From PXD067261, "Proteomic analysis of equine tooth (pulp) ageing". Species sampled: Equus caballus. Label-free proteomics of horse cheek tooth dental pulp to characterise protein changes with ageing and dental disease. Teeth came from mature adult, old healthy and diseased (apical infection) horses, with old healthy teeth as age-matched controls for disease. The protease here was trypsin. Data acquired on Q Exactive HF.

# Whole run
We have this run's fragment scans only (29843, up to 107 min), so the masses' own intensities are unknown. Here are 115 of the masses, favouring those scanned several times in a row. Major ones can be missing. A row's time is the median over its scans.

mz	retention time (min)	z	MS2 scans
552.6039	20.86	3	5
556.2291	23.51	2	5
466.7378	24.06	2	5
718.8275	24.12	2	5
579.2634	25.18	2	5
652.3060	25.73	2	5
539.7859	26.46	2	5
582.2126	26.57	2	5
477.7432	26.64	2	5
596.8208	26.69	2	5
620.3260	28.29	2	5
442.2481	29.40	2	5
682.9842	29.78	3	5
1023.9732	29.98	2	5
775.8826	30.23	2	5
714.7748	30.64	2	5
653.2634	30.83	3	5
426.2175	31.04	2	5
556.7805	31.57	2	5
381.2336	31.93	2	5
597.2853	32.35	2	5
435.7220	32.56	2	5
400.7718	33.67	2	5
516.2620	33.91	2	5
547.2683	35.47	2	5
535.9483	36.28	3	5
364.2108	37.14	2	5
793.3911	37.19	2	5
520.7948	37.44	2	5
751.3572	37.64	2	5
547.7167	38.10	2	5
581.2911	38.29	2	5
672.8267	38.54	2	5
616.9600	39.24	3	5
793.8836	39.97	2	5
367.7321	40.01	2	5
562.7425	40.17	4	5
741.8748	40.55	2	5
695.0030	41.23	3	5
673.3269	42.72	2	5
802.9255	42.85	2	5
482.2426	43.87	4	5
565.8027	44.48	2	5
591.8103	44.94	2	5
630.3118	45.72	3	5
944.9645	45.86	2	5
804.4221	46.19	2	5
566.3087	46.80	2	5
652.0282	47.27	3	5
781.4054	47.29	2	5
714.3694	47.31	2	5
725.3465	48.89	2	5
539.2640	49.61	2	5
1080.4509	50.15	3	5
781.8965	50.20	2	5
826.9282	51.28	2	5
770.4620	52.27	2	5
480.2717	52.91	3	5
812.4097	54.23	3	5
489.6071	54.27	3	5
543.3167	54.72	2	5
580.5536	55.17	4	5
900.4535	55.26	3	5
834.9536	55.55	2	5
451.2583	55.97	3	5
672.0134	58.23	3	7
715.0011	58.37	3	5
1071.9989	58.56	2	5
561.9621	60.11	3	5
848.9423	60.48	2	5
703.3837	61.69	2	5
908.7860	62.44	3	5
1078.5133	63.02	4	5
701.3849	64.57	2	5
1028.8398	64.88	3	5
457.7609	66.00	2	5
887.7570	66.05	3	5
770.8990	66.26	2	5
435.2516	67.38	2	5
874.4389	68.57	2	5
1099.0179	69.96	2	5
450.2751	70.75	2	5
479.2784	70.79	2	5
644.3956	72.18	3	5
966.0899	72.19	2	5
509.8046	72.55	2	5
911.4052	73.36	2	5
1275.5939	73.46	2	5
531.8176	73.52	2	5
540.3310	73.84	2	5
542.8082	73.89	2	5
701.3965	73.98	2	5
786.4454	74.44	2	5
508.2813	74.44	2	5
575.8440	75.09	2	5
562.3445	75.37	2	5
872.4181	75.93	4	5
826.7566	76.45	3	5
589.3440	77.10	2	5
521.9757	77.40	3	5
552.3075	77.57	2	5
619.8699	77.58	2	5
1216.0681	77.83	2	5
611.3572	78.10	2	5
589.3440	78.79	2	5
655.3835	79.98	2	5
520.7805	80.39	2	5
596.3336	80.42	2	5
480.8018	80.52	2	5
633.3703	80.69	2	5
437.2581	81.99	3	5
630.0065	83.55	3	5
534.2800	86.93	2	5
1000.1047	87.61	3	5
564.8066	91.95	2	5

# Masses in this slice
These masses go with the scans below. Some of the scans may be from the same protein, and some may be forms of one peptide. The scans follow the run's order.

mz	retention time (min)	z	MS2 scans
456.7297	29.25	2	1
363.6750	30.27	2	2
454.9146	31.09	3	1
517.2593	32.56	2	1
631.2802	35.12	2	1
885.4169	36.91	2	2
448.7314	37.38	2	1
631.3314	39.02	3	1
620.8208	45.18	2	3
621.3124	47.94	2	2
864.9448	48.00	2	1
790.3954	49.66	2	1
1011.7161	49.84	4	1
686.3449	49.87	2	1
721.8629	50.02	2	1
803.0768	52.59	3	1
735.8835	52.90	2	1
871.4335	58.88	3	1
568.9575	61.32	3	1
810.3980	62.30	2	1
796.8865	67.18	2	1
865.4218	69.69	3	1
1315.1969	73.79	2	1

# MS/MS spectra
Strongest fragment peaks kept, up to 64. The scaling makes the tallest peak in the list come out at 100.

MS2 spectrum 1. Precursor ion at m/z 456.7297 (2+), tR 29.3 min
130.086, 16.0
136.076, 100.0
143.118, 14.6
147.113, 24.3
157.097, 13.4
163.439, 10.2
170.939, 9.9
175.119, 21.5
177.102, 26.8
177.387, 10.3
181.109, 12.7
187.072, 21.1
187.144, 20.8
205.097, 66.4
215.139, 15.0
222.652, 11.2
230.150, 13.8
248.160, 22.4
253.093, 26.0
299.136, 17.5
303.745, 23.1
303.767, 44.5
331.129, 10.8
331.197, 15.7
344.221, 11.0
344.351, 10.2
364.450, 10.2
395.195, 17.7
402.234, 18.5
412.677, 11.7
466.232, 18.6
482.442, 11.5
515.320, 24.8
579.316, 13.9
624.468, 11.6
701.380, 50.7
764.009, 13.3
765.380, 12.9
Best candidate: FGELAM(+15.99)TK
Estimated confidence: confident, 99%
Assigned peaks:
mz,ion
147.113,y1
248.160,y2
395.195,y3
466.232,y4
579.316,y5
765.380,y7
205.097,b2
130.086,y1-NH3
230.150,y2-H2O
331.197,y3-CH4SO
402.234,y4-CH4SO
515.320,y5-CH4SO
701.380,y7-CH4SO
177.102,a2

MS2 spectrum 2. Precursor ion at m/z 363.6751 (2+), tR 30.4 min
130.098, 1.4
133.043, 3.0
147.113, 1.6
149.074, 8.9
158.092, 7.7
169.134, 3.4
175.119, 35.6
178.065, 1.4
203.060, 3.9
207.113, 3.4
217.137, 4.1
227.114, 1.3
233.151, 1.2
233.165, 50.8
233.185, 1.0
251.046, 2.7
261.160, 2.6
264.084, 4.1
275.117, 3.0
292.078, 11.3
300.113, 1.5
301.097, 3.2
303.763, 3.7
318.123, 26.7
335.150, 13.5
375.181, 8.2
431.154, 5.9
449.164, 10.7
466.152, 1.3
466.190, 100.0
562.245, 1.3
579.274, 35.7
Best candidate: TYSGGNK
Estimated confidence: possible, 50%
Assigned peaks:
mz,ion
147.113,y1
261.160,y2
466.190,b5

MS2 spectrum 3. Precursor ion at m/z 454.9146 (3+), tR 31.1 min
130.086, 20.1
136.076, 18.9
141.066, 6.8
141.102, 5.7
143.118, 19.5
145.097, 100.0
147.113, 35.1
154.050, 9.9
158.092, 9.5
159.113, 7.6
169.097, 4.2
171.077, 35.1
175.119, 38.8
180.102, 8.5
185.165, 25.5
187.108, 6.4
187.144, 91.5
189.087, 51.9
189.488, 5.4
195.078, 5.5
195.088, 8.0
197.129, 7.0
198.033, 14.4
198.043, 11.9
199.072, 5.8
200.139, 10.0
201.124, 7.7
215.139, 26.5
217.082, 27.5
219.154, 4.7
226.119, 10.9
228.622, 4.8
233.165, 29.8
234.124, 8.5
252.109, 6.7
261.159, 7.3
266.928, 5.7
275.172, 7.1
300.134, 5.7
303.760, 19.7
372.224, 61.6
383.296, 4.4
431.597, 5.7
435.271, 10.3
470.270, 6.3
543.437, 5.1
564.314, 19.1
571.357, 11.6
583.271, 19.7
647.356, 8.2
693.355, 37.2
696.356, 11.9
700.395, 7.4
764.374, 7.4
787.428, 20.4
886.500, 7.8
Best candidate: ESFIVSEAKPQK
Estimated confidence: confident, 99%
Assigned peaks:
mz,ion
147.113,y1
275.172,y2
372.224,y3
571.357,y5
700.395,y6
787.428,y7
886.500,y8
217.082,b2
130.086,y1-NH3
199.072,b2-H2O
189.087,a2

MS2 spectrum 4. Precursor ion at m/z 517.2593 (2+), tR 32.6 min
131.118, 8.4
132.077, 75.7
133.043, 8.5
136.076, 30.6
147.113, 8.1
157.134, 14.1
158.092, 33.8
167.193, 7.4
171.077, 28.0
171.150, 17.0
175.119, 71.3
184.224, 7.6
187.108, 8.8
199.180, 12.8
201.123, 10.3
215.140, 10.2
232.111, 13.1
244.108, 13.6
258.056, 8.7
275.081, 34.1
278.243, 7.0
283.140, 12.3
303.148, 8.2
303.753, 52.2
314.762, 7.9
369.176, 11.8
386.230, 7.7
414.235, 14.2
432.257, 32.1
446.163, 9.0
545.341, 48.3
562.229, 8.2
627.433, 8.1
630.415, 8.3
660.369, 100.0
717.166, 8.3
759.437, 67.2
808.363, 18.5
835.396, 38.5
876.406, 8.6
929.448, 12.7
Best candidate: NC(+57.02)VDITGVR
Estimated confidence: confident, 99%
Assigned peaks:
mz,ion
175.119,y1
432.257,y4
545.341,y5
660.369,y6
759.437,y7
275.081,b2
158.092,y1-NH3
258.056,b2-NH3
215.140,int(IT)
133.043,immonium C(cam)

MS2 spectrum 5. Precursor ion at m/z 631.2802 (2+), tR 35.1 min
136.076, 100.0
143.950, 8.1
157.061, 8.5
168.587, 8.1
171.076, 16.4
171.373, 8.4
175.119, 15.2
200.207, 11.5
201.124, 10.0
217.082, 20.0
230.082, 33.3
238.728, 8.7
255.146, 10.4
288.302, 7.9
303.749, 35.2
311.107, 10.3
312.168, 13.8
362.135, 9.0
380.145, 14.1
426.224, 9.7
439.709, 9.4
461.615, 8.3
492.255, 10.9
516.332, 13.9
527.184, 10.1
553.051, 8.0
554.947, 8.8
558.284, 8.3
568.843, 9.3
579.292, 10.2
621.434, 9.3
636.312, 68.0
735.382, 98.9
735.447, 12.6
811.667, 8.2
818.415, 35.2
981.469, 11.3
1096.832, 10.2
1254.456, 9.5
Best candidate: TDYM(+15.99)VGSYGPR
Estimated confidence: confident, 99%
Assigned peaks:
mz,ion
175.119,y1
492.255,y4
579.292,y5
636.312,y6
735.382,y7
217.082,b2
380.145,b3
527.184,b4
255.146,y2-NH3
312.168,y3-NH3
818.415,y8-CH4SO
362.135,b3-H2O
311.107,int(YM(+15.99))
136.076,immonium Y

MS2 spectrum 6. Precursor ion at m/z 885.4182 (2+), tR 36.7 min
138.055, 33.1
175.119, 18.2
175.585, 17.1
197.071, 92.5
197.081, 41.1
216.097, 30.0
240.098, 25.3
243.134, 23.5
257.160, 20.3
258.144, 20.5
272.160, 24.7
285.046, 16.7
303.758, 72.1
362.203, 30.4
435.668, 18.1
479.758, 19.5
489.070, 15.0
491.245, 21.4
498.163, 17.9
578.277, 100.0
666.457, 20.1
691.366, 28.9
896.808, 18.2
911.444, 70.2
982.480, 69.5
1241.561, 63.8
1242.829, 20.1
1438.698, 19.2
Best candidate: TGIEQGSDAGYLSESQK
Estimated confidence: confident, 99%
Assigned peaks:
mz,ion
362.203,y3
491.245,y4
578.277,y5
691.366,y6
911.444,y8
982.480,y9
1241.561,y12
272.160,b3
257.160,y2-H2O
258.144,y2-NH3
216.097,int(SQ)
243.134,int(IE)

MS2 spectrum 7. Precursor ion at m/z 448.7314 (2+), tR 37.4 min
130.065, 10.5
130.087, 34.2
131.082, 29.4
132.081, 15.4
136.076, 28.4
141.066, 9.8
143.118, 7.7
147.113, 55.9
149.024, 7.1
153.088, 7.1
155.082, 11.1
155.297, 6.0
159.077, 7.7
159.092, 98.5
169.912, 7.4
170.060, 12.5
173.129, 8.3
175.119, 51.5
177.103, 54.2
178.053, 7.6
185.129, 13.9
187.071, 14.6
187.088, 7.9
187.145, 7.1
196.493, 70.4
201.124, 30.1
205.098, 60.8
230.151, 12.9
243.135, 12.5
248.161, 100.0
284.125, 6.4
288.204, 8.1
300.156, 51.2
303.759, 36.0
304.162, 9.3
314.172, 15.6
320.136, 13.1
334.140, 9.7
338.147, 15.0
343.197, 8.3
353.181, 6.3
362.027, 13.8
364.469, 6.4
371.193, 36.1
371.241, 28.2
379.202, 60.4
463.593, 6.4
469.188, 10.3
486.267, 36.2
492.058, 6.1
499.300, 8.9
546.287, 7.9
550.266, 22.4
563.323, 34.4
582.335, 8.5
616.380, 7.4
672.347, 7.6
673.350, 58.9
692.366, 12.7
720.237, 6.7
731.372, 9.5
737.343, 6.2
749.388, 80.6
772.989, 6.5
Compared with scan 1, this peptide measures about 16.00 Da lighter. Recurring here: that scan's b2, y1 and y2. Moved by the same mass: scan 1's y3 to 379.202, y5 to 563.323, y7 to 749.388.
Best candidate: FGELAMTK
Estimated confidence: confident, 99%
Assigned peaks:
mz,ion
147.113,y1
248.161,y2
379.202,y3
563.323,y5
692.366,y6
749.388,y7
205.098,b2
334.140,b3
130.087,y1-NH3
230.151,y2-H2O
731.372,y7-H2O
187.088,b2-H2O
177.103,a2
300.156,int(GEL)
314.172,int(ELA)
371.193,int(GELA)

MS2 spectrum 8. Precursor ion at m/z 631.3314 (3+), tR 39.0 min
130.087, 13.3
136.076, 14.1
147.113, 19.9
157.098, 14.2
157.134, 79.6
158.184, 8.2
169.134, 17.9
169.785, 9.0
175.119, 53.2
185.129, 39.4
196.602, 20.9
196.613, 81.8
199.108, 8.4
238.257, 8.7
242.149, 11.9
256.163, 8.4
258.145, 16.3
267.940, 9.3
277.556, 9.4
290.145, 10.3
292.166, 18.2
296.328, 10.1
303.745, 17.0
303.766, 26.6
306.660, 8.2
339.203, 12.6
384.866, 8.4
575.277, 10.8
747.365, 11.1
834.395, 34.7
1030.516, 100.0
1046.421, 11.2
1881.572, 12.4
Best candidate: ALTGVEYKPVSATGVEDR
Estimated confidence: probable, 90%
Assigned peaks:
mz,ion
175.119,y1
290.145,y2
575.277,y5
747.365,y7
834.395,y8
1030.516,y10
185.129,b2
157.134,a2
157.098,int(GV)
258.145,int(TGV)
292.166,int(YK)
136.076,immonium Y

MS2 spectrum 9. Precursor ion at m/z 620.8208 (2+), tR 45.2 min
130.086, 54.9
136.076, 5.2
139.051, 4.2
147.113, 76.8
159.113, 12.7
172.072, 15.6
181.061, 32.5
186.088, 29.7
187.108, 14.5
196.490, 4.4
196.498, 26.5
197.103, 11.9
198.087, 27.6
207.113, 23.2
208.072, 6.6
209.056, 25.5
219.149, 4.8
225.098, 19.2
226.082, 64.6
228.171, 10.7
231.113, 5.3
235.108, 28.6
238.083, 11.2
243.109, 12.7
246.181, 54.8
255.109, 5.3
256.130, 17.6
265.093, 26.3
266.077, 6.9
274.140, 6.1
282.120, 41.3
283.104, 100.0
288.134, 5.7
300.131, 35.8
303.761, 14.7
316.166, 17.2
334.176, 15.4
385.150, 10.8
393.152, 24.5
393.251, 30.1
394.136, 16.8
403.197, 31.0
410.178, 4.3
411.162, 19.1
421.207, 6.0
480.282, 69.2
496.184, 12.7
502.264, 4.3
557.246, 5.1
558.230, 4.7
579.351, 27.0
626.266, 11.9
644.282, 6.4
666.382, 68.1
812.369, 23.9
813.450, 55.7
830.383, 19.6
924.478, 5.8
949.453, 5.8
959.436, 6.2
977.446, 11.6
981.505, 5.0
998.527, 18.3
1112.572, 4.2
Best candidate: QNGQFSVSFVK
Estimated confidence: confident, 99%
Assigned peaks:
mz,ion
147.113,y1
246.181,y2
393.251,y3
480.282,y4
579.351,y5
666.382,y6
813.450,y7
998.527,y9
1112.572,y10
243.109,b2
300.131,b3
130.086,y1-NH3
228.171,y2-H2O
924.478,y8-NH3
981.505,y9-NH3
225.098,b2-H2O
226.082,b2-NH3
282.120,b3-H2O
283.104,b3-NH3
410.178,b4-H2O
411.162,b4-NH3
557.246,b5-H2O
558.230,b5-NH3
644.282,b6-H2O
830.383,b8-H2O
977.446,b9-H2O
159.113,int(SV-CO)
172.072,int(NG)
186.088,int(GQ)
187.108,int(SV)
207.113,int(FS-CO)
235.108,int(FS)
256.130,int(SVS-H2O)
274.140,int(SVS)
316.166,int(FSV-H2O)
334.176,int(FSV)
421.207,int(FSVS)

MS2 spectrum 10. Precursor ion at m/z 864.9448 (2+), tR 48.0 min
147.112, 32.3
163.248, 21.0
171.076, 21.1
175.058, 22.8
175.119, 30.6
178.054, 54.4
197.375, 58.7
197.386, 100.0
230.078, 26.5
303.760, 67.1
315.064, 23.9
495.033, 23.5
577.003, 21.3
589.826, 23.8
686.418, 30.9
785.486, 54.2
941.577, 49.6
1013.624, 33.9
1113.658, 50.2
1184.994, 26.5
Best candidate: NDQEETAGVVSTPLIR
Estimated confidence: probable, 90%
Assigned peaks:
mz,ion
175.119,y1
686.418,y6
785.486,y7
941.577,y9
1113.658,y11
230.078,b2

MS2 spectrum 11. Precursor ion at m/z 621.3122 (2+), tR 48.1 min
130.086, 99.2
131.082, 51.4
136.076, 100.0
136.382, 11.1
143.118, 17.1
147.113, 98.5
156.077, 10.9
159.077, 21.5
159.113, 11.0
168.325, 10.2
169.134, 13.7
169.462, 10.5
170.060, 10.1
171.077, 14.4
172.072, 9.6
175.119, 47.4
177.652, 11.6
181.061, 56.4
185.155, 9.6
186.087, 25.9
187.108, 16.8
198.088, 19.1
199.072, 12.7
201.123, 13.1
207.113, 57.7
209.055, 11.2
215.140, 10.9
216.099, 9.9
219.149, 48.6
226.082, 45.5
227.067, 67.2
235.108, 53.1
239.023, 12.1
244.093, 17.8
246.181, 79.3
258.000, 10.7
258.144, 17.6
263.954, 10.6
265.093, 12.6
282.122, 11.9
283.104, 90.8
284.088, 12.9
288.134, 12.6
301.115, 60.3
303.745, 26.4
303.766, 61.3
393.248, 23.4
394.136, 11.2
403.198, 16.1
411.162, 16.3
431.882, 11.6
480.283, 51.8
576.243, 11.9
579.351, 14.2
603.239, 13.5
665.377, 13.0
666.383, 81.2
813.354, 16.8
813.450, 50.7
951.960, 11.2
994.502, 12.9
Against scan 9, the neutral mass is about 0.98 Da heavier. Shared peaks include scan 9's y1, y2, y3, y4, y5, y6 and y7. Shifted by that mass: that scan's b2 to 244.093, b3 to 301.115.
Best candidate: QN(+0.98)GQFSVSFVK
Estimated confidence: possible, 60%
Runners-up: Q(+0.98)NGQFSVSFVK (possible, 40%)
Assigned peaks (top candidate):
mz,ion
147.113,y1
246.181,y2
393.248,y3
480.283,y4
579.351,y5
666.383,y6
813.450,y7
244.093,b2
301.115,b3
576.243,b5
130.086,y1-NH3
226.082,b2-H2O
227.067,b2-NH3
283.104,b3-H2O
284.088,b3-NH3
411.162,b4-H2O
216.099,a2
159.113,int(SV-CO)
186.087,int(GQ)
187.108,int(SV)
207.113,int(FS-CO)
235.108,int(FS)

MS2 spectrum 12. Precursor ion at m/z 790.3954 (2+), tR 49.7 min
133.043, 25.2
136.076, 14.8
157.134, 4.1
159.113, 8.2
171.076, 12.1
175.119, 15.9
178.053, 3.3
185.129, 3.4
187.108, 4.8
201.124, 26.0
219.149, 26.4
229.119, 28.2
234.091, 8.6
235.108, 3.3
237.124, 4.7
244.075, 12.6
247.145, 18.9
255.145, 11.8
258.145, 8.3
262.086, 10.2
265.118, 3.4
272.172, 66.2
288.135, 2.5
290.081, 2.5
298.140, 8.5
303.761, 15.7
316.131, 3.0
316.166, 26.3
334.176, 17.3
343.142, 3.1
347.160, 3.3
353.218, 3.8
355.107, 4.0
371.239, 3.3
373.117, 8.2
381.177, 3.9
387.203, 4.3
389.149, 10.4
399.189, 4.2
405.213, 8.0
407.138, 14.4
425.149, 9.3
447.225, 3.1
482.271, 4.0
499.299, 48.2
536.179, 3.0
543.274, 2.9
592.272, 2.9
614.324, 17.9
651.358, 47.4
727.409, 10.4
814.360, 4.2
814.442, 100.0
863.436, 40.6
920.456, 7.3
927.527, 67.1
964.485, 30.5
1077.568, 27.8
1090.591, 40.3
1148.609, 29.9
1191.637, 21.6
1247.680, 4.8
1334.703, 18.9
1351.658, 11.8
Best candidate: VEC(+57.02)TYISIDQVPR
Estimated confidence: confident, 99%
Assigned peaks:
mz,ion
175.119,y1
272.172,y2
371.239,y3
499.299,y4
614.324,y5
727.409,y6
814.442,y7
927.527,y8
1090.591,y9
1191.637,y10
1351.658,y11
229.119,b2
389.149,b3
255.145,y2-NH3
482.271,y4-NH3
201.124,a2
234.091,int(C(+57.02)T-CO)
237.124,int(TY-CO)
244.075,int(C(+57.02)T-H2O)
262.086,int(C(+57.02)T)
265.118,int(TY)
290.081,int(EC(+57.02))
407.138,int(C(+57.02)TY-H2O)
425.149,int(C(+57.02)TY)
133.043,immonium C(cam)
136.076,immonium Y
Likely interfering peptide: VFSVAITPDHLEPR (2+), giving b2 247.145, b3 334.176, y5 651.358, y7 863.436, y8 964.485, y9 1077.568, y10 1148.609, y11 1247.680, y12 1334.703

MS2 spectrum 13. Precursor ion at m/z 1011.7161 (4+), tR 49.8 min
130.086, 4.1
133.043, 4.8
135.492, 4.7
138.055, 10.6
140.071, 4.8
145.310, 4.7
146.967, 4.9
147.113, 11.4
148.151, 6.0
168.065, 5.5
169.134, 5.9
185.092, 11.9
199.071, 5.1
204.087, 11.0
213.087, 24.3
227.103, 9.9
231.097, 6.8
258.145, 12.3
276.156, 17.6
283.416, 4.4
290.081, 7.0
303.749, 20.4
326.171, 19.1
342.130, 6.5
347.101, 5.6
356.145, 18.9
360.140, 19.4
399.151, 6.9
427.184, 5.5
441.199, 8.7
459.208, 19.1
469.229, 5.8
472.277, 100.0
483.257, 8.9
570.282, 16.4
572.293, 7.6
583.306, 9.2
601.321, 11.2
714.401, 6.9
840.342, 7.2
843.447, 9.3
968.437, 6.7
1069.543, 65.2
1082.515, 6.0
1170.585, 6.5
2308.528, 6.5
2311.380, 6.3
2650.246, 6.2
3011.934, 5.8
Best candidate: ETEVIKGPAESPDEGITTTEGEGEC(+57.02)EQTPEELEPVEK
Estimated confidence: probable, 90%
Assigned peaks:
mz,ion
147.113,y1
276.156,y2
472.277,y4
601.321,y5
714.401,y6
843.447,y7
1069.543,y9
1170.585,y10
231.097,b2
360.140,b3
459.208,b4
572.293,b5
130.086,y1-NH3
258.145,y2-H2O
583.306,y5-H2O
213.087,b2-H2O
342.130,b3-H2O
441.199,b4-H2O
185.092,int(SP)
227.103,int(PE)
290.081,int(EC(+57.02))
326.171,int(EPV)
347.101,int(GEC(+57.02))
356.145,int(PEE)
399.151,int(PDEG)
469.229,int(PEEL)
133.043,immonium C(cam)

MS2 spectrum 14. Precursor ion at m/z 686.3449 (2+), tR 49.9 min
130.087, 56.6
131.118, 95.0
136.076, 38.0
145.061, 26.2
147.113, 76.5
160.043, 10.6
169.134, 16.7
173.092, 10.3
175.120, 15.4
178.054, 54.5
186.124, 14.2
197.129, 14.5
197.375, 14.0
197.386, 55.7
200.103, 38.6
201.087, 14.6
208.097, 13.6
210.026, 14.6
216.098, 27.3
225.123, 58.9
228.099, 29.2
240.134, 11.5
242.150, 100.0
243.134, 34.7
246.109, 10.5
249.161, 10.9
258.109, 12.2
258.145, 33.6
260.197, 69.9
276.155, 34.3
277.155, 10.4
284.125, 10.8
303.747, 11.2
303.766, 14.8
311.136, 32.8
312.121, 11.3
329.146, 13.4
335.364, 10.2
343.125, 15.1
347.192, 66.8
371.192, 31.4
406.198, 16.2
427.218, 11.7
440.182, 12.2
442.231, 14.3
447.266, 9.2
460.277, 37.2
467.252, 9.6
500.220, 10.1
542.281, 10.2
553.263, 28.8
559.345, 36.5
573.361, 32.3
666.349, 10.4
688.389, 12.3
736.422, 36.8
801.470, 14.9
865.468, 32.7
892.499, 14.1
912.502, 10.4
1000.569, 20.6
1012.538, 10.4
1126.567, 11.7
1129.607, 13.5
Best candidate: SGTNFEYIIAEK
Estimated confidence: confident, 99%
Assigned peaks:
mz,ion
147.113,y1
276.155,y2
347.192,y3
460.277,y4
573.361,y5
736.422,y6
865.468,y7
1012.538,y8
145.061,b2
246.109,b3
130.087,y1-NH3
258.145,y2-H2O
228.099,b3-H2O
343.125,b4-NH3
406.198,int(EYI)
440.182,int(FEY)
553.263,int(FEYI)
136.076,immonium Y

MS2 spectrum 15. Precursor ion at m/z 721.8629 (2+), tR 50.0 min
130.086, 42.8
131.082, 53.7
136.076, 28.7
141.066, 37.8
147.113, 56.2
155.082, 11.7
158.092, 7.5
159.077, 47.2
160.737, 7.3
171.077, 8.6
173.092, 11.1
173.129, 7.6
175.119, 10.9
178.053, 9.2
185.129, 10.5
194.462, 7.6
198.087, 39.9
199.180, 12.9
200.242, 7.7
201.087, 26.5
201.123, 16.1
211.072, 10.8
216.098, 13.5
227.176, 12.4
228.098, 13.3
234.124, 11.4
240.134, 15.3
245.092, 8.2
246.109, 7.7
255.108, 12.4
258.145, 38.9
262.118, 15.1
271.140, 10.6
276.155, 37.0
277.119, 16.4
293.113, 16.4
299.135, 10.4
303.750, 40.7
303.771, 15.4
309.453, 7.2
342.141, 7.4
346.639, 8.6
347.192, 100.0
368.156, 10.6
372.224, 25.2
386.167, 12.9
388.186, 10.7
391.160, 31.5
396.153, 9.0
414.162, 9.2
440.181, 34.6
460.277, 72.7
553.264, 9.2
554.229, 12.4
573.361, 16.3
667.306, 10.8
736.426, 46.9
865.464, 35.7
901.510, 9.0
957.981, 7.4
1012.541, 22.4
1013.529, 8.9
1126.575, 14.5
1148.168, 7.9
Against scan 14, the neutral mass is about 71.04 Da heavier. Recurring here: scan 14's y1, y2, y3, y4, y5, y6, y7 and y8. Moved by the same mass: scan 14's b2 to 216.098 (b3 here).
Best candidate: ASGTNFEYIIAEK
Estimated confidence: confident, 99%
Assigned peaks:
mz,ion
147.113,y1
276.155,y2
347.192,y3
460.277,y4
573.361,y5
736.426,y6
865.464,y7
1012.541,y8
1126.575,y9
159.077,b2
216.098,b3
130.086,y1-NH3
258.145,y2-H2O
141.066,b2-H2O
198.087,b3-H2O
299.135,b4-H2O
414.162,b5-NH3
131.082,a2
173.092,int(AE-CO)
185.129,int(IA)
199.180,int(II-CO)
201.087,int(AE)
227.176,int(II)
228.098,int(SGT-H2O)
234.124,int(NF-CO)
246.109,int(SGT)
262.118,int(NF)
277.119,int(FE)
293.113,int(EY)
391.160,int(NFE)
440.181,int(FEY)
553.264,int(FEYI)
136.076,immonium Y

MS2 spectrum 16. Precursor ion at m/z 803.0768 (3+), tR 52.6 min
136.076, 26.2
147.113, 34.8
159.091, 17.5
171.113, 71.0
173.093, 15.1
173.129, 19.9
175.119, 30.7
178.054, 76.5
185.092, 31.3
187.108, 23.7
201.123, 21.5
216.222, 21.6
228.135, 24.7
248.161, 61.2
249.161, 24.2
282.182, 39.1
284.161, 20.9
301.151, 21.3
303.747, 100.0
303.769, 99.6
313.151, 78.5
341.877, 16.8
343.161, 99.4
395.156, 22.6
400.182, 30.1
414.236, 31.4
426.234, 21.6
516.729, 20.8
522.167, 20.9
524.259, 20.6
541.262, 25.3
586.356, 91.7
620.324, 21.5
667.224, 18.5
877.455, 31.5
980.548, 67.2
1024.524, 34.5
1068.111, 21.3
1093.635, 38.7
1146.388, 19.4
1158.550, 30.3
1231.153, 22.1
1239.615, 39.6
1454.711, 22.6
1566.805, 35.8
Best candidate: LGGDVSPSQIDVSQFGSLKEDTK
Estimated confidence: probable, 90%
Assigned peaks:
mz,ion
147.113,y1
248.161,y2
620.324,y5
877.455,y8
1024.524,y9
1239.615,y11
1566.805,y14
171.113,b2
228.135,b3
343.161,b4
173.093,y3-H2O(2+)
284.161,int(VSP)
313.151,int(PSQ)
400.182,int(SPSQ)
426.234,int(PSQI)
541.262,int(PSQID)

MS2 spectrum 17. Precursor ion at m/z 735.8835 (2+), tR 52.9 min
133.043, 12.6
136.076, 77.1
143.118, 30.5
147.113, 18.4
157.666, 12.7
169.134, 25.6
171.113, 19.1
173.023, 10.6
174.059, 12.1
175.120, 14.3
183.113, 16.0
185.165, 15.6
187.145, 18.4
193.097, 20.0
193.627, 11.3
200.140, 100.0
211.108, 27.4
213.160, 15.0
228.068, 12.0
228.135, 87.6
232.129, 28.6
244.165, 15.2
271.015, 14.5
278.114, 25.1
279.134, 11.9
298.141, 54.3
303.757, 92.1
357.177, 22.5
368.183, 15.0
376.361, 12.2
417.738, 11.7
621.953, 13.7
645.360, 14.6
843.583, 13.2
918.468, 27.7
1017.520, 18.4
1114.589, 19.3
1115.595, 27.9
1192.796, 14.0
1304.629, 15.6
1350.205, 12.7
Best candidate: NLEPVSWSSLNPK
Estimated confidence: confident, 99%
Assigned peaks:
mz,ion
147.113,y1
244.165,y2
645.360,y6
918.468,y8
1017.520,y9
1114.589,y10
228.135,b2
357.177,b3
211.108,b2-NH3
200.140,a2

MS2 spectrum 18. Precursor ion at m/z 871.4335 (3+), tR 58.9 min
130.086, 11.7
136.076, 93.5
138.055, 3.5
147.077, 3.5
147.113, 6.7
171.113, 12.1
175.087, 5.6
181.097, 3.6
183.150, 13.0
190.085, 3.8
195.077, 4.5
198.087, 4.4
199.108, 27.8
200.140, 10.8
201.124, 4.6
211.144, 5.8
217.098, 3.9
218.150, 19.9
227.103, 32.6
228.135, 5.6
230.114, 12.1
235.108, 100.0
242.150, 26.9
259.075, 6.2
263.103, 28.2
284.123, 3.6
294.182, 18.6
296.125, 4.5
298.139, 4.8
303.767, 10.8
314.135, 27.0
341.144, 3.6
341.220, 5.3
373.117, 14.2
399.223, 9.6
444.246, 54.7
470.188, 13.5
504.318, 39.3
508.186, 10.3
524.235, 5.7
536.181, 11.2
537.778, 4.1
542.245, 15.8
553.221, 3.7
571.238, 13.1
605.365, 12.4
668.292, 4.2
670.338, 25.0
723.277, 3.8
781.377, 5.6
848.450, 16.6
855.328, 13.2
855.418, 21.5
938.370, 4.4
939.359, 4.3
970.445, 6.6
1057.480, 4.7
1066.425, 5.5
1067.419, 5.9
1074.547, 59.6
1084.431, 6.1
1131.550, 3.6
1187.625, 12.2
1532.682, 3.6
Best candidate: QM(+15.99)NYSTNTQIQVLPEGGETPIFK picked at isotope +1
Estimated confidence: probable, 90%
Assigned peaks:
mz,ion
147.113,y1
294.182,y2
504.318,y4
605.365,y5
848.450,y8
1074.547,y10
537.778,y10(2+)
1187.625,y11
855.328,b7
1084.431,b9
130.086,y1-NH3
259.075,b2-NH3
373.117,b3-NH3
536.181,b4-NH3
723.277,b6-H2O
938.370,b8-H2O
939.359,b8-NH3
1066.425,b9-H2O
1067.419,b9-NH3
284.123,int(PEG)
341.144,int(PEGG)
341.220,int(IQV)
470.188,int(PEGGE)
571.238,int(PEGGET)
136.076,immonium Y

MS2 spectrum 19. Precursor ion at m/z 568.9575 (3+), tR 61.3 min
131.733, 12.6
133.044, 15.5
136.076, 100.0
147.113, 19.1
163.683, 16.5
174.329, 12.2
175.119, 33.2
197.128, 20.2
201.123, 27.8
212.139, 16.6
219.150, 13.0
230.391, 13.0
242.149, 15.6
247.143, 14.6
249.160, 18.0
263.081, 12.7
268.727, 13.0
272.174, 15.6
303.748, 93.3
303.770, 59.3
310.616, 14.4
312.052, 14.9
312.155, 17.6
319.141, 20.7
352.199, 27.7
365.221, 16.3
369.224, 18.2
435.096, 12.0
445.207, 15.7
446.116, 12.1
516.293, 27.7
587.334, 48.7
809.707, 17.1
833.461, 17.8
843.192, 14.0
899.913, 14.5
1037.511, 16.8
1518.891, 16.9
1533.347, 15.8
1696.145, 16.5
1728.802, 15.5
Best candidate: PVAPPSYC(+57.02)FVAFPPR
Estimated confidence: confident, 99%
Assigned peaks:
mz,ion
175.119,y1
272.174,y2
369.224,y3
516.293,y4
587.334,y5
833.461,y7
197.128,b2
365.221,b4
352.199,y3-NH3
445.207,int(PPSY)
133.044,immonium C(cam)
136.076,immonium Y

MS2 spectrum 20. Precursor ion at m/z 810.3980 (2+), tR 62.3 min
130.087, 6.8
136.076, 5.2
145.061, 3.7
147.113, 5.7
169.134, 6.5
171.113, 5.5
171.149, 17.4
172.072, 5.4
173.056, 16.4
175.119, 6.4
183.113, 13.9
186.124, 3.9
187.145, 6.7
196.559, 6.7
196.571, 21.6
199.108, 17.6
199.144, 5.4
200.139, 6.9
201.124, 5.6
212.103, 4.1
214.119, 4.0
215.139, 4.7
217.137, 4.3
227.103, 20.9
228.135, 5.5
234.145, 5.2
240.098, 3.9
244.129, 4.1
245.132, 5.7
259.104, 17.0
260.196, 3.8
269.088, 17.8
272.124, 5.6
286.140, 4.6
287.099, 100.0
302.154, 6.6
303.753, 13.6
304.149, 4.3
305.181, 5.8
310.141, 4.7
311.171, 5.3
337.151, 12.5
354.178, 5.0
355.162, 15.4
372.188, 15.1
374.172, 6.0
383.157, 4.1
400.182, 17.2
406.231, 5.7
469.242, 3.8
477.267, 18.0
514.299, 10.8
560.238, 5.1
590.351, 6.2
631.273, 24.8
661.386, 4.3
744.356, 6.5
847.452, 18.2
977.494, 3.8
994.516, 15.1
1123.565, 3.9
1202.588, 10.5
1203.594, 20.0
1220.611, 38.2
Best candidate: N(+0.98)GNLPEFGEAIATASK
Estimated confidence: likely, 80%
Runners-up: NGN(+0.98)LPEFGEAIATASK (unlikely, 15%)
Assigned peaks (top candidate):
mz,ion
147.113,y1
234.145,y2
305.181,y3
406.231,y4
477.267,y5
590.351,y6
661.386,y7
847.452,y9
994.516,y10
1123.565,y11
1220.611,y12
173.056,b2
287.099,b3
400.182,b4
130.087,y1-NH3
977.494,y10-NH3
1203.594,y12-NH3
269.088,b3-H2O
383.157,b4-NH3
145.061,a2
259.104,a3
372.188,a4
172.072,int(GN)
199.108,int(PE-CO)
200.139,int(NL-CO)
227.103,int(PE)
228.135,int(NL)
244.129,int(ATA)
374.172,int(PEF)
560.238,int(PEFGE)
631.273,int(PEFGEA)

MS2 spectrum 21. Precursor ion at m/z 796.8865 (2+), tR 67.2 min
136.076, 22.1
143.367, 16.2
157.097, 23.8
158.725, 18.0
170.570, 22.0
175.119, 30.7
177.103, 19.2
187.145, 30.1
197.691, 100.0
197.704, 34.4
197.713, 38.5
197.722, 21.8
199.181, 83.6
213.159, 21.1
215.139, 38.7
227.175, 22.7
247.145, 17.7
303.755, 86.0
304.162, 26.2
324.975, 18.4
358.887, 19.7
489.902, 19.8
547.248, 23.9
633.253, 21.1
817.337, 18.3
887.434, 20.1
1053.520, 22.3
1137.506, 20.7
Best candidate: not identified

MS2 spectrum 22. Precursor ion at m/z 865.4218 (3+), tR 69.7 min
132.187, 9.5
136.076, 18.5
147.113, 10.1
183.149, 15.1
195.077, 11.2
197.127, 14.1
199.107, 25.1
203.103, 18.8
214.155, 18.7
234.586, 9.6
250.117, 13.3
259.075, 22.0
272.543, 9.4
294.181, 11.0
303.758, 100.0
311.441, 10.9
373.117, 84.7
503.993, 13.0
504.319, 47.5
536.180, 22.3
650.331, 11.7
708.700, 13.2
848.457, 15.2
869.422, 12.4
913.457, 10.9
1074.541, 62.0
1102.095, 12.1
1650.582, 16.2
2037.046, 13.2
Best candidate: (-17.03)-QM(+15.99)NYSTNTQIQVLPEGGETPIFK
Estimated confidence: probable, 90%
Assigned peaks:
mz,ion
147.113,y1
294.181,y2
504.319,y4
848.457,y8
1074.541,y10
259.075,b2
373.117,b3
536.180,b4
195.077,b2-CH4SO
199.107,int(TP)
136.076,immonium Y

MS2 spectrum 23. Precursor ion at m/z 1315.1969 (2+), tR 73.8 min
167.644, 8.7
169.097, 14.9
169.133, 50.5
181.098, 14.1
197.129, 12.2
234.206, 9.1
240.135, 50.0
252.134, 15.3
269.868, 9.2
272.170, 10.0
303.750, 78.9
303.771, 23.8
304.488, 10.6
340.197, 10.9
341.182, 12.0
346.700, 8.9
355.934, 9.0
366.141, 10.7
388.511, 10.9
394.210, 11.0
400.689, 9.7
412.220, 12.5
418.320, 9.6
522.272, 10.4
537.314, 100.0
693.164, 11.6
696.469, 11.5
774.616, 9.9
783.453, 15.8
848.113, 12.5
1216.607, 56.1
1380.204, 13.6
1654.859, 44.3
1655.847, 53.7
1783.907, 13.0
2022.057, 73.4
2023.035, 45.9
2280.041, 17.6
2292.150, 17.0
Best candidate: AAPVPTAPAAGAPLLDFGNDFVPPAPR
Estimated confidence: probable, 90%
Assigned peaks:
mz,ion
272.170,y2
783.453,y7
1216.607,y11
1654.859,y15
2022.057,y20
240.135,b3
537.314,b6
341.182,int(TAPA)

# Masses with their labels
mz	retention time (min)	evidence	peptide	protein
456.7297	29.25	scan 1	FGELAM(+15.99)TK	HADHA
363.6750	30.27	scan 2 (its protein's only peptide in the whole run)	TYSGGNK (only a guess)	ABCA17, if the peptide is right (rests on one peptide)
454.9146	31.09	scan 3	ESFIVSEAKPQK	VIT
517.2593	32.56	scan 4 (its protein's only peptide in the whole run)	NC(+57.02)VDITGVR	LMAN2 (rests on one peptide)
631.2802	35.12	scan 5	TDYM(+15.99)VGSYGPR	ARHGDIA
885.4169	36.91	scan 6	TGIEQGSDAGYLSESQK	HADHA
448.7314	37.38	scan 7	FGELAMTK	HADHA
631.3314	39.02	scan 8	ALTGVEYKPVSATGVEDR	EPRS1
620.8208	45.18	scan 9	QNGQFSVSFVK	AHSG
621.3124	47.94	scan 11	QN(+0.98)GQFSVSFVK (site uncertain)	AHSG
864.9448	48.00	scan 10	NDQEETAGVVSTPLIR	Ig-like domain-containing protein (A0A3Q2H789)
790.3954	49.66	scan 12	VEC(+57.02)TYISIDQVPR	SCRN1
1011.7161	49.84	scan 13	ETEVIKGPAESPDEGITTTEGEGEC(+57.02)EQTPEELEPVEK	MAP1B
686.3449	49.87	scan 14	SGTNFEYIIAEK	ECHS1
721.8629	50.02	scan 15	ASGTNFEYIIAEK	ECHS1
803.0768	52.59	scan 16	LGGDVSPSQIDVSQFGSLKEDTK	MAP1B
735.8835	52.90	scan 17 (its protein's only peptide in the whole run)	NLEPVSWSSLNPK	EFNB1 (rests on one peptide)
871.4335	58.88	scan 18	QM(+15.99)NYSTNTQIQVLPEGGETPIFK picked at isotope +1	SCIN
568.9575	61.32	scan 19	PVAPPSYC(+57.02)FVAFPPR	SCRN1
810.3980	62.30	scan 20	N(+0.98)GNLPEFGEAIATASK (site uncertain)	TLN1
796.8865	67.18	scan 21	unknown	-
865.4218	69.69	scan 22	(-17.03)-QM(+15.99)NYSTNTQIQVLPEGGETPIFK	SCIN
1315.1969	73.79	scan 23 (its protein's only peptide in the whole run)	AAPVPTAPAAGAPLLDFGNDFVPPAPR	RTN4 (rests on one peptide)

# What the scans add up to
- Scans 1, 6 and 7: 2 peptides of Trifunctional enzyme subunit alpha, mitochondrial (HADHA, A0A9L0R7T0). These scans cover residues 295-319 of its 748 residues.
- Scans 12 and 19: 2 peptides of Secernin 1 (SCRN1, A0A9L0TL03). These scans cover residues 22-36 and 72-84 of its 434 residues.
- Scans 13 and 16: 2 peptides of Microtubule associated protein 1B (MAP1B, A0A9L0TGU3). These scans cover residues 835-871 and 1454-1476 of its 2426 residues.
- Scans 14 and 15: 2 peptides of Enoyl-CoA hydratase, mitochondrial (ECHS1, A0A9L0TSX4). These scans cover residues 28-40 of its 284 residues.